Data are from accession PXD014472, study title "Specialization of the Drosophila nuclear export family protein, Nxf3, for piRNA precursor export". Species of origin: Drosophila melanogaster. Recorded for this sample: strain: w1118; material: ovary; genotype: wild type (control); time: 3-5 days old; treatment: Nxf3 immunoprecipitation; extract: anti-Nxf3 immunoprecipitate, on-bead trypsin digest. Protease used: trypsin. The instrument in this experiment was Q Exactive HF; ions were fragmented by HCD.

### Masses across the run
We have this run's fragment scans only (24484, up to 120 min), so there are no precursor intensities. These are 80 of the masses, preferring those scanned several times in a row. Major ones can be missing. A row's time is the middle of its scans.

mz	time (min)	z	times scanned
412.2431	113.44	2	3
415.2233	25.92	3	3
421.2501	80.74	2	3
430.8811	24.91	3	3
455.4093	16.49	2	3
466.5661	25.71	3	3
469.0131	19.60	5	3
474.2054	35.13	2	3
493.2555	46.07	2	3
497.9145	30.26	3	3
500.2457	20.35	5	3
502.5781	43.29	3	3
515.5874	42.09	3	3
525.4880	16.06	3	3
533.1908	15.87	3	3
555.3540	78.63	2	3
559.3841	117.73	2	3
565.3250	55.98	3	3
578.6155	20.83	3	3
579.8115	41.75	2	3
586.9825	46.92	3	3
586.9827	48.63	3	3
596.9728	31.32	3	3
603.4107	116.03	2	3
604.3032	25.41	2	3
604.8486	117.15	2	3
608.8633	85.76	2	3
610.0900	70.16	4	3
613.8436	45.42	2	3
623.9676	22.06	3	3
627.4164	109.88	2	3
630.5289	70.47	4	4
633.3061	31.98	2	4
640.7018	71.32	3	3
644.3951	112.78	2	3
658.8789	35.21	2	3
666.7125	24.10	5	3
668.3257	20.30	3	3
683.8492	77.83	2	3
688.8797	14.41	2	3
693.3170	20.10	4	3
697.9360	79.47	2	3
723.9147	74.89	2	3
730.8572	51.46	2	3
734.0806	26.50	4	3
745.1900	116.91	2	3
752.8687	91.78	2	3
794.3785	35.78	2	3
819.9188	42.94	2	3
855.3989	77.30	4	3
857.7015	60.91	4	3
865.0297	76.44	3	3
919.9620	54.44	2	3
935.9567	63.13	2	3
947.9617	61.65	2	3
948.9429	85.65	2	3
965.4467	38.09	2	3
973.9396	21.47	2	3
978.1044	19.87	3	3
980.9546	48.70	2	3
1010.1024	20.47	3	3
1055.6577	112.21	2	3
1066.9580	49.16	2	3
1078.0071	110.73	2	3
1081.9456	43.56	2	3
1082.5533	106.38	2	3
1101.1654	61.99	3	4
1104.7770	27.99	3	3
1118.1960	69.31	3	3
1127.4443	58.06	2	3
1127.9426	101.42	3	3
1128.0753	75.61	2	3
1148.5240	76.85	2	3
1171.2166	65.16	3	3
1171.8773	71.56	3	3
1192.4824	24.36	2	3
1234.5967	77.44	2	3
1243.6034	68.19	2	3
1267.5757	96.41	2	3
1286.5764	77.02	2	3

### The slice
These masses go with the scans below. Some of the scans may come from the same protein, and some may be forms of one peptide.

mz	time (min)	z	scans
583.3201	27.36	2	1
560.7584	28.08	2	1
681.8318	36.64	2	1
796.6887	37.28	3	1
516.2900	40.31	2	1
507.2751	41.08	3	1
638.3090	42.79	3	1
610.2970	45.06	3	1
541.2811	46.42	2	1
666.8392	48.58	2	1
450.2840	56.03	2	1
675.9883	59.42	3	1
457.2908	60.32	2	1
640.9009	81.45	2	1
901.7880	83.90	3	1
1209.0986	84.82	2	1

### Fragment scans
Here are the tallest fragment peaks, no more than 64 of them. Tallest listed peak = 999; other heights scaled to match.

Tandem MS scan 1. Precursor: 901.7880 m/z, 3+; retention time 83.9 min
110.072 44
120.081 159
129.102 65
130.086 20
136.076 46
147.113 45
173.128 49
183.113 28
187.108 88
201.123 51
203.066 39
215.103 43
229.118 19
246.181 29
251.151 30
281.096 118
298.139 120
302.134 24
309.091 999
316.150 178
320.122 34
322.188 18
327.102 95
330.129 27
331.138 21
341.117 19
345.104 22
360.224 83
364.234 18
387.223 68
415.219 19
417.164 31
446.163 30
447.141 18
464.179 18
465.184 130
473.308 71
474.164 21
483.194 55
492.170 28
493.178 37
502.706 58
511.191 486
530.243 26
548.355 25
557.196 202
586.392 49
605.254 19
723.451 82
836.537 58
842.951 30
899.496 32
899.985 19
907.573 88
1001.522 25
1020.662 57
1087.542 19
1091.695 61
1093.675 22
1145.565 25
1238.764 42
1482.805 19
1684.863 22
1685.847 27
Candidate sequences: {"LSDVDGDGFLDSDEFALALHLINVK": "99%"}
From: AT21416p (Past1, Q8T8W3)
Peak identities:
147.113 → y(1)
246.181 → y(2)
360.224 → y(3)
473.308 → y(4)
586.392 → y(5)
723.451 → y(6)
836.537 → y(7)
907.573 → y(8)
1020.662 → y(9)
1091.695 → y(10)
1238.764 → y(11)
842.951 → y(15)^2+
899.496 → y(16)^2+
1001.522 → y(18)^2+
201.123 → b(2)
316.150 → b(3)
415.219 → b(4)
530.243 → b(5)
129.102 → y(1)-H2O
130.086 → y(1)-NH3
183.113 → b(2)-H2O
298.139 → b(3)-H2O
173.128 → a(2)
387.223 → a(4)
302.134 → int. SDV
320.122 → int. DGF
322.188 → int. ALH
330.129 → int. DVD
345.104 → int. DGDG
364.234 → int. LHL
417.164 → int. SDVD
110.072 → immonium H
120.081 → immonium F

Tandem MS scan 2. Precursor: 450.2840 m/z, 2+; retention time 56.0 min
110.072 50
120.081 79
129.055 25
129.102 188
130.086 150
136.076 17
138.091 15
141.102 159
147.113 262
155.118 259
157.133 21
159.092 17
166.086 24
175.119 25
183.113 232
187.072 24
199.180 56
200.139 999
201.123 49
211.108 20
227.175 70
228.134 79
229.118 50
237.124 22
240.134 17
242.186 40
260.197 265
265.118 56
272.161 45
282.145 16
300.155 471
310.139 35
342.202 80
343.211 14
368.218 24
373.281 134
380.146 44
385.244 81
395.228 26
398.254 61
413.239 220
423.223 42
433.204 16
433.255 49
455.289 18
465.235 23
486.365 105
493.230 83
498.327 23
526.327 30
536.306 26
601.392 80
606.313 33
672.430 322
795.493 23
Candidate sequences: {"NIADILLK": "99%"}
From: Glycogen phosphorylase (Glyp, Q9XTL9)
Peak identities:
147.113 → y(1)
260.197 → y(2)
373.281 → y(3)
486.365 → y(4)
601.392 → y(5)
672.430 → y(6)
228.134 → b(2)
129.102 → y(1)-H2O
130.086 → y(1)-NH3
242.186 → y(2)-H2O
211.108 → b(2)-NH3
282.145 → b(3)-NH3
200.139 → a(2)
187.072 → int. AD
199.180 → int. IL-CO
201.123 → int. DI-CO
227.175 → int. IL
229.118 → int. DI
300.155 → int. IAD
342.202 → int. DIL
413.239 → int. IADI
455.289 → int. DILL

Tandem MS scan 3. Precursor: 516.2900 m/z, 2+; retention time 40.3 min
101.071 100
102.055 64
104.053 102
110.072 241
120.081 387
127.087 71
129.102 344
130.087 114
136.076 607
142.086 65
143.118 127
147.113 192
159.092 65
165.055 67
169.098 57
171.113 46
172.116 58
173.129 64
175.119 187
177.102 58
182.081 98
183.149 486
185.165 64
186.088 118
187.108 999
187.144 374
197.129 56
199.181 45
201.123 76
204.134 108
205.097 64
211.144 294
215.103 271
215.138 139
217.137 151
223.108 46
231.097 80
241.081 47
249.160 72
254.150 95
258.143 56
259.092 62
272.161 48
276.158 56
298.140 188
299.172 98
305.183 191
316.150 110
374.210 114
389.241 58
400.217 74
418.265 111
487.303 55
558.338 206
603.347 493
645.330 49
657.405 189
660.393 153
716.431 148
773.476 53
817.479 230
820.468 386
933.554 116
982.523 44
Candidate sequences: {"DVTIGQLTGK": "99%"}
From: Signal recognition particle subunit SRP68 (Srp68, Q9VSS2)
Peak identities:
147.113 → y(1)
204.134 → y(2)
305.183 → y(3)
418.265 → y(4)
603.347 → y(6)
716.431 → y(7)
817.479 → y(8)
215.103 → b(2)
316.150 → b(3)
129.102 → y(1)-H2O
130.087 → y(1)-NH3
298.140 → b(3)-H2O
187.108 → a(2)
254.150 → int. TIG-H2O
272.161 → int. TIG
299.172 → int. IGQ
400.217 → int. TIGQ
101.071 → immonium Q

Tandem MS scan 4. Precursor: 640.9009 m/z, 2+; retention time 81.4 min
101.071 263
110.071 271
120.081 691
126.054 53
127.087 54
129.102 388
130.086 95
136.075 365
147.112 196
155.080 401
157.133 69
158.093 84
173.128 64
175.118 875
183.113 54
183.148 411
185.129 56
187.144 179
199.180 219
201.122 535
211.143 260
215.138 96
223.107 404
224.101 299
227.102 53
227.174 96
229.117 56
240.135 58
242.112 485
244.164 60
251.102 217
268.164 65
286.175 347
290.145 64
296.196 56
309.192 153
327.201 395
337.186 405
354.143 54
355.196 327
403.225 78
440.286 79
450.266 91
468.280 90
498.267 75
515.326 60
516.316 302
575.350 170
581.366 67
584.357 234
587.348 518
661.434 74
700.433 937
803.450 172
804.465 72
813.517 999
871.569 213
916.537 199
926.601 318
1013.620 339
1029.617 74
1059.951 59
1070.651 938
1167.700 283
Candidate sequences: {"LPGSILLALLDR": "99%"}
From: LP13185p (CG15197, Q9VZ05)
Peak identities:
175.118 → y(1)
290.145 → y(2)
403.225 → y(3)
516.316 → y(4)
587.348 → y(5)
700.433 → y(6)
813.517 → y(7)
926.601 → y(8)
1013.620 → y(9)
1070.651 → y(10)
1167.700 → y(11)
584.357 → y(11)^2+
211.143 → b(2)
268.164 → b(3)
355.196 → b(4)
468.280 → b(5)
581.366 → b(6)
158.093 → y(1)-NH3
575.350 → y(11)-H2O^2+
337.186 → b(4)-H2O
450.266 → b(5)-H2O
183.148 → a(2)
327.201 → a(4)
440.286 → a(5)
127.087 → int. PG-CO
155.080 → int. PG
157.133 → int. LA-CO
173.128 → int. SI-CO
183.113 → int. SI-H2O
185.129 → int. LA
199.180 → int. IL-CO
201.122 → int. SI
224.101 → int. PGS-H2O
227.174 → int. IL
229.117 → int. LD
242.112 → int. PGS

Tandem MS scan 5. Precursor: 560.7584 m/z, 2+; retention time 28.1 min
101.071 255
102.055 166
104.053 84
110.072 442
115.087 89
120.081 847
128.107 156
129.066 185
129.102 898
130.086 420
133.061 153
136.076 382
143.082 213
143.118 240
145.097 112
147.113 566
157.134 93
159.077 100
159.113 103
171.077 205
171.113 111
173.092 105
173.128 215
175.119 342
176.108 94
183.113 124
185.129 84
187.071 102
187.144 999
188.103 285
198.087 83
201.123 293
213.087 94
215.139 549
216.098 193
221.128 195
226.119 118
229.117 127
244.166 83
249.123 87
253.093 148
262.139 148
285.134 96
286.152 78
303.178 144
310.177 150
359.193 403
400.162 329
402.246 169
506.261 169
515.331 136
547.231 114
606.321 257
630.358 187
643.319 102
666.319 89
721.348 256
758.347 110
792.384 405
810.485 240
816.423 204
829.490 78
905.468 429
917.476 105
Candidate sequences: {"NTFDHFPDK": "99%"}
From: Glycogen phosphorylase (Glyp, Q9XTL9)
Peak identities:
147.113 → y(1)
262.139 → y(2)
359.193 → y(3)
506.261 → y(4)
643.319 → y(5)
758.347 → y(6)
216.098 → b(2)
129.102 → y(1)-H2O
130.086 → y(1)-NH3
198.087 → b(2)-H2O
188.103 → a(2)
400.162 → int. FDH
547.231 → int. FDHF
110.072 → immonium H
120.081 → immonium F

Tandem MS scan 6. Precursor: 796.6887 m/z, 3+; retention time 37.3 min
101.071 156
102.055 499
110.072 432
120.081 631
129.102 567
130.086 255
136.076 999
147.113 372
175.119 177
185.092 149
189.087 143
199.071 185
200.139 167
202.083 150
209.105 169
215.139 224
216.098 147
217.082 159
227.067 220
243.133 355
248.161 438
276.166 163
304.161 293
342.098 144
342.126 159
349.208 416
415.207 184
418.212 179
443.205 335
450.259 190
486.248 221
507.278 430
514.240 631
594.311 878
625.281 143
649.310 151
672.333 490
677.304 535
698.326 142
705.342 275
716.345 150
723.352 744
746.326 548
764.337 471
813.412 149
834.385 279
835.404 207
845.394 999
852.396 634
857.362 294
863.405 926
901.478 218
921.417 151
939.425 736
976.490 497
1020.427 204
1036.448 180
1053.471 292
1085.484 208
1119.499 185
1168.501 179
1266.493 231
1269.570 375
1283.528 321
Candidate sequences: {"FSAHAYSVLEDDNSEESGTTTK": "99%"}
From: Signal recognition particle subunit SRP68 (Srp68, Q9VSS2)
Peak identities:
147.113 → y(1)
248.161 → y(2)
349.208 → y(3)
450.259 → y(4)
507.278 → y(5)
594.311 → y(6)
723.352 → y(7)
852.396 → y(8)
939.425 → y(9)
1053.471 → y(10)
1168.501 → y(11)
1283.528 → y(12)
443.205 → b(4)
514.240 → b(5)
677.304 → b(6)
764.337 → b(7)
863.405 → b(8)
976.490 → b(9)
1020.427 → b(19)^2+
129.102 → y(1)-H2O
130.086 → y(1)-NH3
705.342 → y(7)-H2O
834.385 → y(8)-H2O
921.417 → y(9)-H2O
1036.448 → y(10)-NH3
1266.493 → y(12)-NH3
746.326 → b(7)-H2O
845.394 → b(8)-H2O
415.207 → a(4)
486.248 → a(5)
649.310 → a(6)
189.087 → int. SE-CO
199.071 → int. SE-H2O
202.083 → int. NS
209.105 → int. AH
215.139 → int. LE-CO
217.082 → int. SE
243.133 → int. LE
102.055 → immonium E
110.072 → immonium H
120.081 → immonium F
136.076 → immonium Y

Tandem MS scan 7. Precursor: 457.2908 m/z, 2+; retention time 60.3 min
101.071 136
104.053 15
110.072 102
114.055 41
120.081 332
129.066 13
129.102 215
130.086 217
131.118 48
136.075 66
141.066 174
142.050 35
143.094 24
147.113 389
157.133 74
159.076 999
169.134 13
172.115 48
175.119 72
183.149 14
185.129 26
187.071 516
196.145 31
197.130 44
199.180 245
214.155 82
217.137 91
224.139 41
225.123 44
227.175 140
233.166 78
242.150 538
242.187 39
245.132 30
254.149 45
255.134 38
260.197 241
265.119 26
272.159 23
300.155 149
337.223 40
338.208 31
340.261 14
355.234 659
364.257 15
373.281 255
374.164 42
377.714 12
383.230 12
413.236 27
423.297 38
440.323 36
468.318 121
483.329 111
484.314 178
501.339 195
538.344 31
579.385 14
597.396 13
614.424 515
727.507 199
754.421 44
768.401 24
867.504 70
Candidate sequences: {"DALLQLLK": "99%"}
From: Bystin (bys, P51406)
Peak identities:
147.113 → y(1)
260.197 → y(2)
373.281 → y(3)
501.339 → y(4)
614.424 → y(5)
727.507 → y(6)
364.257 → y(6)^2+
187.071 → b(2)
300.155 → b(3)
413.236 → b(4)
129.102 → y(1)-H2O
130.086 → y(1)-NH3
242.187 → y(2)-H2O
483.329 → y(4)-H2O
484.314 → y(4)-NH3
597.396 → y(5)-NH3
159.076 → a(2)
272.159 → a(3)
157.133 → int. AL-CO
185.129 → int. AL
199.180 → int. LL-CO
214.155 → int. LQ-CO
227.175 → int. LL
242.150 → int. LQ
355.234 → int. LLQ
468.318 → int. LLQL
101.071 → immonium Q

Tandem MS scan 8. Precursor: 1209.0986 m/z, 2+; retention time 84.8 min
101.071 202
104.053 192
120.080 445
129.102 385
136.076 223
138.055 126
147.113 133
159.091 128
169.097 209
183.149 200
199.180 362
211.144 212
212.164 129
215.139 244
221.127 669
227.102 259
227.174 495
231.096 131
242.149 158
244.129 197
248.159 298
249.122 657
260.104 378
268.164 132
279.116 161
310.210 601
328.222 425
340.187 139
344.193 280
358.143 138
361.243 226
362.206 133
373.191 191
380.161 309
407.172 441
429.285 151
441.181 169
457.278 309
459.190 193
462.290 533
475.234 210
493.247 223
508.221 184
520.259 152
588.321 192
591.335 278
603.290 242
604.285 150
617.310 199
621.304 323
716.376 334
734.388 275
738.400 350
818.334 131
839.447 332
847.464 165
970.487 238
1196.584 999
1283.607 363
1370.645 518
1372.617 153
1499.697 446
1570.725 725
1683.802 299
Candidate sequences: {"LLTFMQLAESSPEMTFETLTK": "99%"}
From: Eukaryotic translation initiation factor 3 subunit M (eIF3m, Q7JVI3)
Peak identities:
147.113 → y(1)
248.159 → y(2)
361.243 → y(3)
462.290 → y(4)
591.335 → y(5)
738.400 → y(6)
839.447 → y(7)
970.487 → y(8)
1196.584 → y(10)
1283.607 → y(11)
1370.645 → y(12)
1499.697 → y(13)
1570.725 → y(14)
1683.802 → y(15)
227.174 → b(2)
328.222 → b(3)
734.388 → b(6)
847.464 → b(7)
129.102 → y(1)-H2O
310.210 → b(3)-H2O
457.278 → b(4)-H2O
588.321 → b(5)-H2O
716.376 → b(6)-H2O
199.180 → a(2)
215.139 → int. LT
221.127 → int. TF-CO
227.102 → int. PE
231.096 → int. ET
242.149 → int. QL
249.122 → int. TF
260.104 → int. MQ
279.116 → int. FM
344.193 → int. LTF-H2O
358.143 → int. PEM
362.206 → int. LTF
373.191 → int. MQL
380.161 → int. TFM
407.172 → int. FMQ
459.190 → int. PEMT
493.247 → int. LTFM
508.221 → int. TFMQ
520.259 → int. FMQL
101.071 → immonium Q
104.053 → immonium M
120.080 → immonium F

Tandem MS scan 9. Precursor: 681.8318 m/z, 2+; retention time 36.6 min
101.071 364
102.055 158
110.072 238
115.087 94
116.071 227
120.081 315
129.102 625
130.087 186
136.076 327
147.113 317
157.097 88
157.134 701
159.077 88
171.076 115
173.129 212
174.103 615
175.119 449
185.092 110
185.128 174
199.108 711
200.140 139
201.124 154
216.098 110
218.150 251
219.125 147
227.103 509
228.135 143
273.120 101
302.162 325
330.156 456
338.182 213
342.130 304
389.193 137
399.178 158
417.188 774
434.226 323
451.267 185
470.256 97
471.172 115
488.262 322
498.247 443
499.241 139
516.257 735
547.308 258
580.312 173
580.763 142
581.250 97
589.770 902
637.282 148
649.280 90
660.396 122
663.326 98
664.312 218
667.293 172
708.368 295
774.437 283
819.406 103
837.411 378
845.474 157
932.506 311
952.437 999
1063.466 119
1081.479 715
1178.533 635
Candidate sequences: {"ALPEDEQELYR": "99%"}
From: Signal recognition particle subunit SRP68 (Srp68, Q9VSS2)
Peak identities:
175.119 → y(1)
338.182 → y(2)
451.267 → y(3)
580.312 → y(4)
708.368 → y(5)
837.411 → y(6)
952.437 → y(7)
1081.479 → y(8)
1178.533 → y(9)
589.770 → y(9)^2+
185.128 → b(2)
819.406 → y(6)-H2O
1063.466 → y(8)-H2O
580.763 → y(9)-H2O^2+
637.282 → b(6)-H2O
157.134 → a(2)
342.130 → int. PED
471.172 → int. PEDE
101.071 → immonium Q
102.055 → immonium E
136.076 → immonium Y

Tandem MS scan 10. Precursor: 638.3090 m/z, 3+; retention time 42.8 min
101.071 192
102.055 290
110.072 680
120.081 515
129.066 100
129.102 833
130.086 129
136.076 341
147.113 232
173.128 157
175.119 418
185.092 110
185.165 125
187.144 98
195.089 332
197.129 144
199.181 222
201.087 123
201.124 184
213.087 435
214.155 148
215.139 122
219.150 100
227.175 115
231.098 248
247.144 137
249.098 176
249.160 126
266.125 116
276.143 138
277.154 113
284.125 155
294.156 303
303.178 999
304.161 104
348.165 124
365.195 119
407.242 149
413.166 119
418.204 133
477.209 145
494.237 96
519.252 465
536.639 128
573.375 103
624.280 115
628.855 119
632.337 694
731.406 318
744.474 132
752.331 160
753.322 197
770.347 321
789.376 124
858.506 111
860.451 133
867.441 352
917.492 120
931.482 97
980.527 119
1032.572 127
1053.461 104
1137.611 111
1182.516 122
Candidate sequences: {"QHVEFEPDAEVLTDQR": "99%"}
From: Aluminum tubes, isoform G (alt, Q960Y8)
Peak identities:
175.119 → y(1)
303.178 → y(2)
418.204 → y(3)
519.252 → y(4)
632.337 → y(5)
731.406 → y(6)
860.451 → y(7)
931.482 → y(8)
266.125 → b(2)
365.195 → b(3)
494.237 → b(4)
770.347 → b(6)
1053.461 → b(9)
1182.516 → b(10)
249.098 → b(2)-NH3
348.165 → b(3)-NH3
477.209 → b(4)-NH3
624.280 → b(5)-NH3
752.331 → b(6)-H2O
753.322 → b(6)-NH3
101.071 → a(1)
185.092 → int. PD-CO
187.144 → int. LT-CO
197.129 → int. LT-H2O
201.087 → int. AE
213.087 → int. PD
215.139 → int. LT
284.125 → int. PDA
413.166 → int. EPDA
102.055 → immonium E
110.072 → immonium H
120.081 → immonium F
Apparently also in the isolation window: HGVIPLSTYMR, 2+, precursor 637.34. Ions: b(2) 195.089, b(3) 294.156, b(4) 407.242, y(7) 867.441, y(8) 980.527

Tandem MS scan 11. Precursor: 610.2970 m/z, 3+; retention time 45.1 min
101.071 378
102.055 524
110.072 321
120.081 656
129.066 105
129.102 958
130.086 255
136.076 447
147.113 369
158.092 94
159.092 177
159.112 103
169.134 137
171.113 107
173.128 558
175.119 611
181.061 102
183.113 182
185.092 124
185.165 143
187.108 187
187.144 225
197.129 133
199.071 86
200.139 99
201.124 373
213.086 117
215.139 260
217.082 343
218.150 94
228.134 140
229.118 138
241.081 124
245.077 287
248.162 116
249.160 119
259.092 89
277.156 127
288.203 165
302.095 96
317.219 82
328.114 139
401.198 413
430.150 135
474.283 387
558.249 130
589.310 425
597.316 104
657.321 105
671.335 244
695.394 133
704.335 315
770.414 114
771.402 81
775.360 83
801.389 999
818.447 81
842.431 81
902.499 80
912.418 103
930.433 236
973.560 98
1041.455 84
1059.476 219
Candidate sequences: {"IKN[+0.9840]GEQVEEPDDWLR": "85%", "none of these": "15%"}
From: Glycogen phosphorylase (Glyp, Q9XTL9)
Peak identities:
175.119 → y(1)
288.203 → y(2)
474.283 → y(3)
589.310 → y(4)
704.335 → y(5)
801.389 → y(6)
401.198 → y(6)^2+
930.433 → y(7)
1059.476 → y(8)
671.335 → b(6)
158.092 → y(1)-NH3
912.418 → y(7)-H2O
1041.455 → y(8)-H2O
328.114 → int. PDD
101.071 → immonium Q
102.055 → immonium E
159.092 → immonium W

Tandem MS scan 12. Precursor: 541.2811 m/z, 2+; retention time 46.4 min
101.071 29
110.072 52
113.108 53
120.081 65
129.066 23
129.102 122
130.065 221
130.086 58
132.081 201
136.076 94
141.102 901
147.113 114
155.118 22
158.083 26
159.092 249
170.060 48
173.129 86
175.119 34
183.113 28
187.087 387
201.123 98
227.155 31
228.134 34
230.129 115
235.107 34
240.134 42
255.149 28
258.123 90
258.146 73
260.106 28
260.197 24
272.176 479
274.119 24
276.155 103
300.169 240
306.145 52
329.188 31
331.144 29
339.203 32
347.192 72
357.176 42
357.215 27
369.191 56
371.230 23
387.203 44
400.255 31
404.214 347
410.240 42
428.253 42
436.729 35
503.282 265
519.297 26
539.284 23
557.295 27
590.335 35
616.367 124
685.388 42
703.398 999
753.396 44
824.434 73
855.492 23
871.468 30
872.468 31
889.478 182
Candidate sequences: {"AWAYAMQLK": "98%"}
From: Signal recognition particle subunit SRP68 (Srp68, Q9VSS2)
Peak identities:
147.113 → y(1)
260.197 → y(2)
519.297 → y(4)
590.335 → y(5)
753.396 → y(6)
824.434 → y(7)
258.123 → b(2)
129.102 → y(1)-H2O
130.086 → y(1)-NH3
371.230 → y(3)-NH3
230.129 → a(2)
101.071 → immonium Q
136.076 → immonium Y
159.092 → immonium W

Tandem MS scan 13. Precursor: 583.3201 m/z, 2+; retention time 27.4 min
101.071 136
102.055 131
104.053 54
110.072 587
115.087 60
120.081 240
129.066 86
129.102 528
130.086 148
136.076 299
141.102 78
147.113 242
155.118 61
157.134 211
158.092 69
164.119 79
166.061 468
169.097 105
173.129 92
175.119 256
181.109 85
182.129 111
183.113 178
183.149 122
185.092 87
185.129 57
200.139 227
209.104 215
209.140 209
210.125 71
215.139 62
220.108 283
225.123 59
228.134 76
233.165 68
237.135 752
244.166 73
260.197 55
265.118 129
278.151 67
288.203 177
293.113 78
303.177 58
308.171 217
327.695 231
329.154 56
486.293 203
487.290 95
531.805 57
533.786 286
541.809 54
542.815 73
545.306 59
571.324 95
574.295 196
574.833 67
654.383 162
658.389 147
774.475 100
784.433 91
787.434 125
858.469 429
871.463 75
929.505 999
Candidate sequences: {"VHAAELQELR": "99%"}
From: Aluminum tubes, isoform G (alt, Q960Y8)
Peak identities:
175.119 → y(1)
288.203 → y(2)
545.306 → y(4)
658.389 → y(5)
787.434 → y(6)
858.469 → y(7)
929.505 → y(8)
533.786 → y(9)^2+
237.135 → b(2)
308.171 → b(3)
158.092 → y(1)-NH3
209.140 → a(2)
101.071 → immonium Q
102.055 → immonium E
110.072 → immonium H

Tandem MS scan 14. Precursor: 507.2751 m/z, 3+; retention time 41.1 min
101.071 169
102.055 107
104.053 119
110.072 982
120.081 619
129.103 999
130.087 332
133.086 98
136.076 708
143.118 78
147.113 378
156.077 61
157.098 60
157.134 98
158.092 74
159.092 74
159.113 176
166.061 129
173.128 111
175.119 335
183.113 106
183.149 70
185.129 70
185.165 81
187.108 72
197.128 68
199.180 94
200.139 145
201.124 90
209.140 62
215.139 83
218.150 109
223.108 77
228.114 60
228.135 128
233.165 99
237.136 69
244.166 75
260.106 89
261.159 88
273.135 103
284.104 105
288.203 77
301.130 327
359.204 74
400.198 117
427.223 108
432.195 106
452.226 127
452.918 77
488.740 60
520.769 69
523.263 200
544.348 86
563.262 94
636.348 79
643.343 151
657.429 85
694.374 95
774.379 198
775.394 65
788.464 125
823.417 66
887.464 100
Candidate sequences: {"YHVYYHLVQVAK": "99%"}
From: Eukaryotic translation initiation factor 3 subunit M (eIF3m, Q7JVI3)
Peak identities:
147.113 → y(1)
218.150 → y(2)
159.113 → y(3)^2+
544.348 → y(5)
657.429 → y(6)
452.918 → y(11)^3+
301.130 → b(2)
400.198 → b(3)
563.262 → b(4)
432.195 → b(6)^2+
488.740 → b(7)^2+
129.103 → y(1)-H2O
130.087 → y(1)-NH3
200.139 → y(2)-H2O
201.124 → y(2)-NH3
273.135 → a(2)
101.071 → immonium Q
110.072 → immonium H
136.076 → immonium Y

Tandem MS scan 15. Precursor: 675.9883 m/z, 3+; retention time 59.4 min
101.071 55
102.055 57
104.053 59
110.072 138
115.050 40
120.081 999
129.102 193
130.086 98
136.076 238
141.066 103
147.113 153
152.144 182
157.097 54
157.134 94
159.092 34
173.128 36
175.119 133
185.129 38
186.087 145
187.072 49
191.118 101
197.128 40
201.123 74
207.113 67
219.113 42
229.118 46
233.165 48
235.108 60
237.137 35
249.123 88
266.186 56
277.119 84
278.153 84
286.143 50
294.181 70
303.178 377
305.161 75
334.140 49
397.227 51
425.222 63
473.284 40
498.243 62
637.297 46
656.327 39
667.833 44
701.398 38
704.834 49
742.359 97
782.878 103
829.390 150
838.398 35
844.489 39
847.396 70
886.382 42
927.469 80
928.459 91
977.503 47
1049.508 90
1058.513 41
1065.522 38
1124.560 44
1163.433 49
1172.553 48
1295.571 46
Candidate sequences: {"GGAFEGVIDDHVSPFGYMK": "99%"}
From: AT21416p (Past1, Q8T8W3)
Peak identities:
147.113 → y(1)
278.153 → y(2)
498.243 → y(4)
742.359 → y(6)
829.390 → y(7)
928.459 → y(8)
1065.522 → y(9)
1295.571 → y(11)
704.834 → y(12)^2+
782.878 → y(14)^2+
847.396 → y(15)^2+
115.050 → b(2)
186.087 → b(3)
129.102 → y(1)-H2O
130.086 → y(1)-NH3
838.398 → y(15)-H2O^2+
157.097 → int. GV
187.072 → int. EG
191.118 → int. AF-CO
201.123 → int. ID-CO
219.113 → int. AF
229.118 → int. ID
237.137 → int. HV
249.123 → int. FE-CO
277.119 → int. FE
334.140 → int. FEG
102.055 → immonium E
104.053 → immonium M
110.072 → immonium H
120.081 → immonium F
136.076 → immonium Y

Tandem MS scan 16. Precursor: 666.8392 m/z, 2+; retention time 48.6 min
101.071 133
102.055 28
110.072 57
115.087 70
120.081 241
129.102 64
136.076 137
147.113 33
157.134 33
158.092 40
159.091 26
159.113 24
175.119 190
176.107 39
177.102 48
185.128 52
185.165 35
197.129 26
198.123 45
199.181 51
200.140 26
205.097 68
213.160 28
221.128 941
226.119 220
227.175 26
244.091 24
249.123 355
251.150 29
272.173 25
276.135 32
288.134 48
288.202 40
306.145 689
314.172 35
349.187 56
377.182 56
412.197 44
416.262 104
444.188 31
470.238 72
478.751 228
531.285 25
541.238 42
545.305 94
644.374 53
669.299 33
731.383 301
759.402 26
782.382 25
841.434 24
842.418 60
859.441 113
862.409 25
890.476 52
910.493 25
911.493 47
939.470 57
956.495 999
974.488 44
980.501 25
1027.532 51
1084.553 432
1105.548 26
Candidate sequences: {"TFGAPQWEQLR": "99%"}
From: Eukaryotic translation initiation factor 3 subunit M (eIF3m, Q7JVI3)
Peak identities:
175.119 → y(1)
288.202 → y(2)
416.262 → y(3)
545.305 → y(4)
731.383 → y(5)
859.441 → y(6)
956.495 → y(7)
478.751 → y(7)^2+
1027.532 → y(8)
1084.553 → y(9)
249.123 → b(2)
306.145 → b(3)
377.182 → b(4)
158.092 → y(1)-NH3
841.434 → y(6)-H2O
842.418 → y(6)-NH3
939.470 → y(7)-NH3
470.238 → y(7)-NH3^2+
288.134 → b(3)-H2O
221.128 → a(2)
349.187 → a(4)
177.102 → int. FG-CO
198.123 → int. PQ-CO
205.097 → int. FG
226.119 → int. PQ
276.135 → int. FGA
412.197 → int. PQW
444.188 → int. QWE
541.238 → int. PQWE
669.299 → int. PQWEQ
782.382 → int. PQWEQL
101.071 → immonium Q
102.055 → immonium E
120.081 → immonium F
159.091 → immonium W

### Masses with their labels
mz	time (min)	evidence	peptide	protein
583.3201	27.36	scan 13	VHAAELQELR	alt
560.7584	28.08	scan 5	NTFDHFPDK	Glyp
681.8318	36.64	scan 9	ALPEDEQELYR	Srp68
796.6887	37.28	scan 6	FSAHAYSVLEDDNSEESGTTTK	Srp68
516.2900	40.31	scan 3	DVTIGQLTGK	Srp68
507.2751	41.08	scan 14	YHVYYHLVQVAK	eIF3m
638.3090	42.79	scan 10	QHVEFEPDAEVLTDQR	alt
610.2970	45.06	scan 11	IKN[+0.9840]GEQVEEPDDWLR	Glyp
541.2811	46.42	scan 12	AWAYAMQLK	Srp68
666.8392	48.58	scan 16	TFGAPQWEQLR	eIF3m
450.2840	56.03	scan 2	NIADILLK	Glyp
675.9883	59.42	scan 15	GGAFEGVIDDHVSPFGYMK	Past1
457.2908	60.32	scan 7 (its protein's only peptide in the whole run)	DALLQLLK	bys (rests on one peptide)
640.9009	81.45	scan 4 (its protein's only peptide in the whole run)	LPGSILLALLDR	LP13185p (Q9VZ05) (rests on one peptide)
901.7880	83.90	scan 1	LSDVDGDGFLDSDEFALALHLINVK	Past1
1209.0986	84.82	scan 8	LLTFMQLAESSPEMTFETLTK	eIF3m

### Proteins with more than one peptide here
- Scans 1 and 15: 2 peptides of AT21416p (Past1, Q8T8W3). These scans cover residues 415-433 and 494-518 of its 540 residues.
- Scans 2, 5 and 11: 3 peptides of Glycogen phosphorylase (Glyp, Q9XTL9). These scans cover residues 171-185, 325-333 and 761-768 of its 844 residues.
- Scans 3, 6, 9 and 12: 4 peptides of Signal recognition particle subunit SRP68 (Srp68, Q9VSS2). These scans cover residues 83-92, 109-117, 199-209 and 496-517 of its 604 residues.
- Scans 8, 14 and 16: 3 peptides of Eukaryotic translation initiation factor 3 subunit M (eIF3m, Q7JVI3). These scans cover residues 123-134, 280-300 and 342-352 of its 387 residues.
- Scans 10 and 13: 2 peptides of Aluminum tubes, isoform G (alt, Q960Y8). These scans cover residues 111-126 and 534-543 of its 874 residues.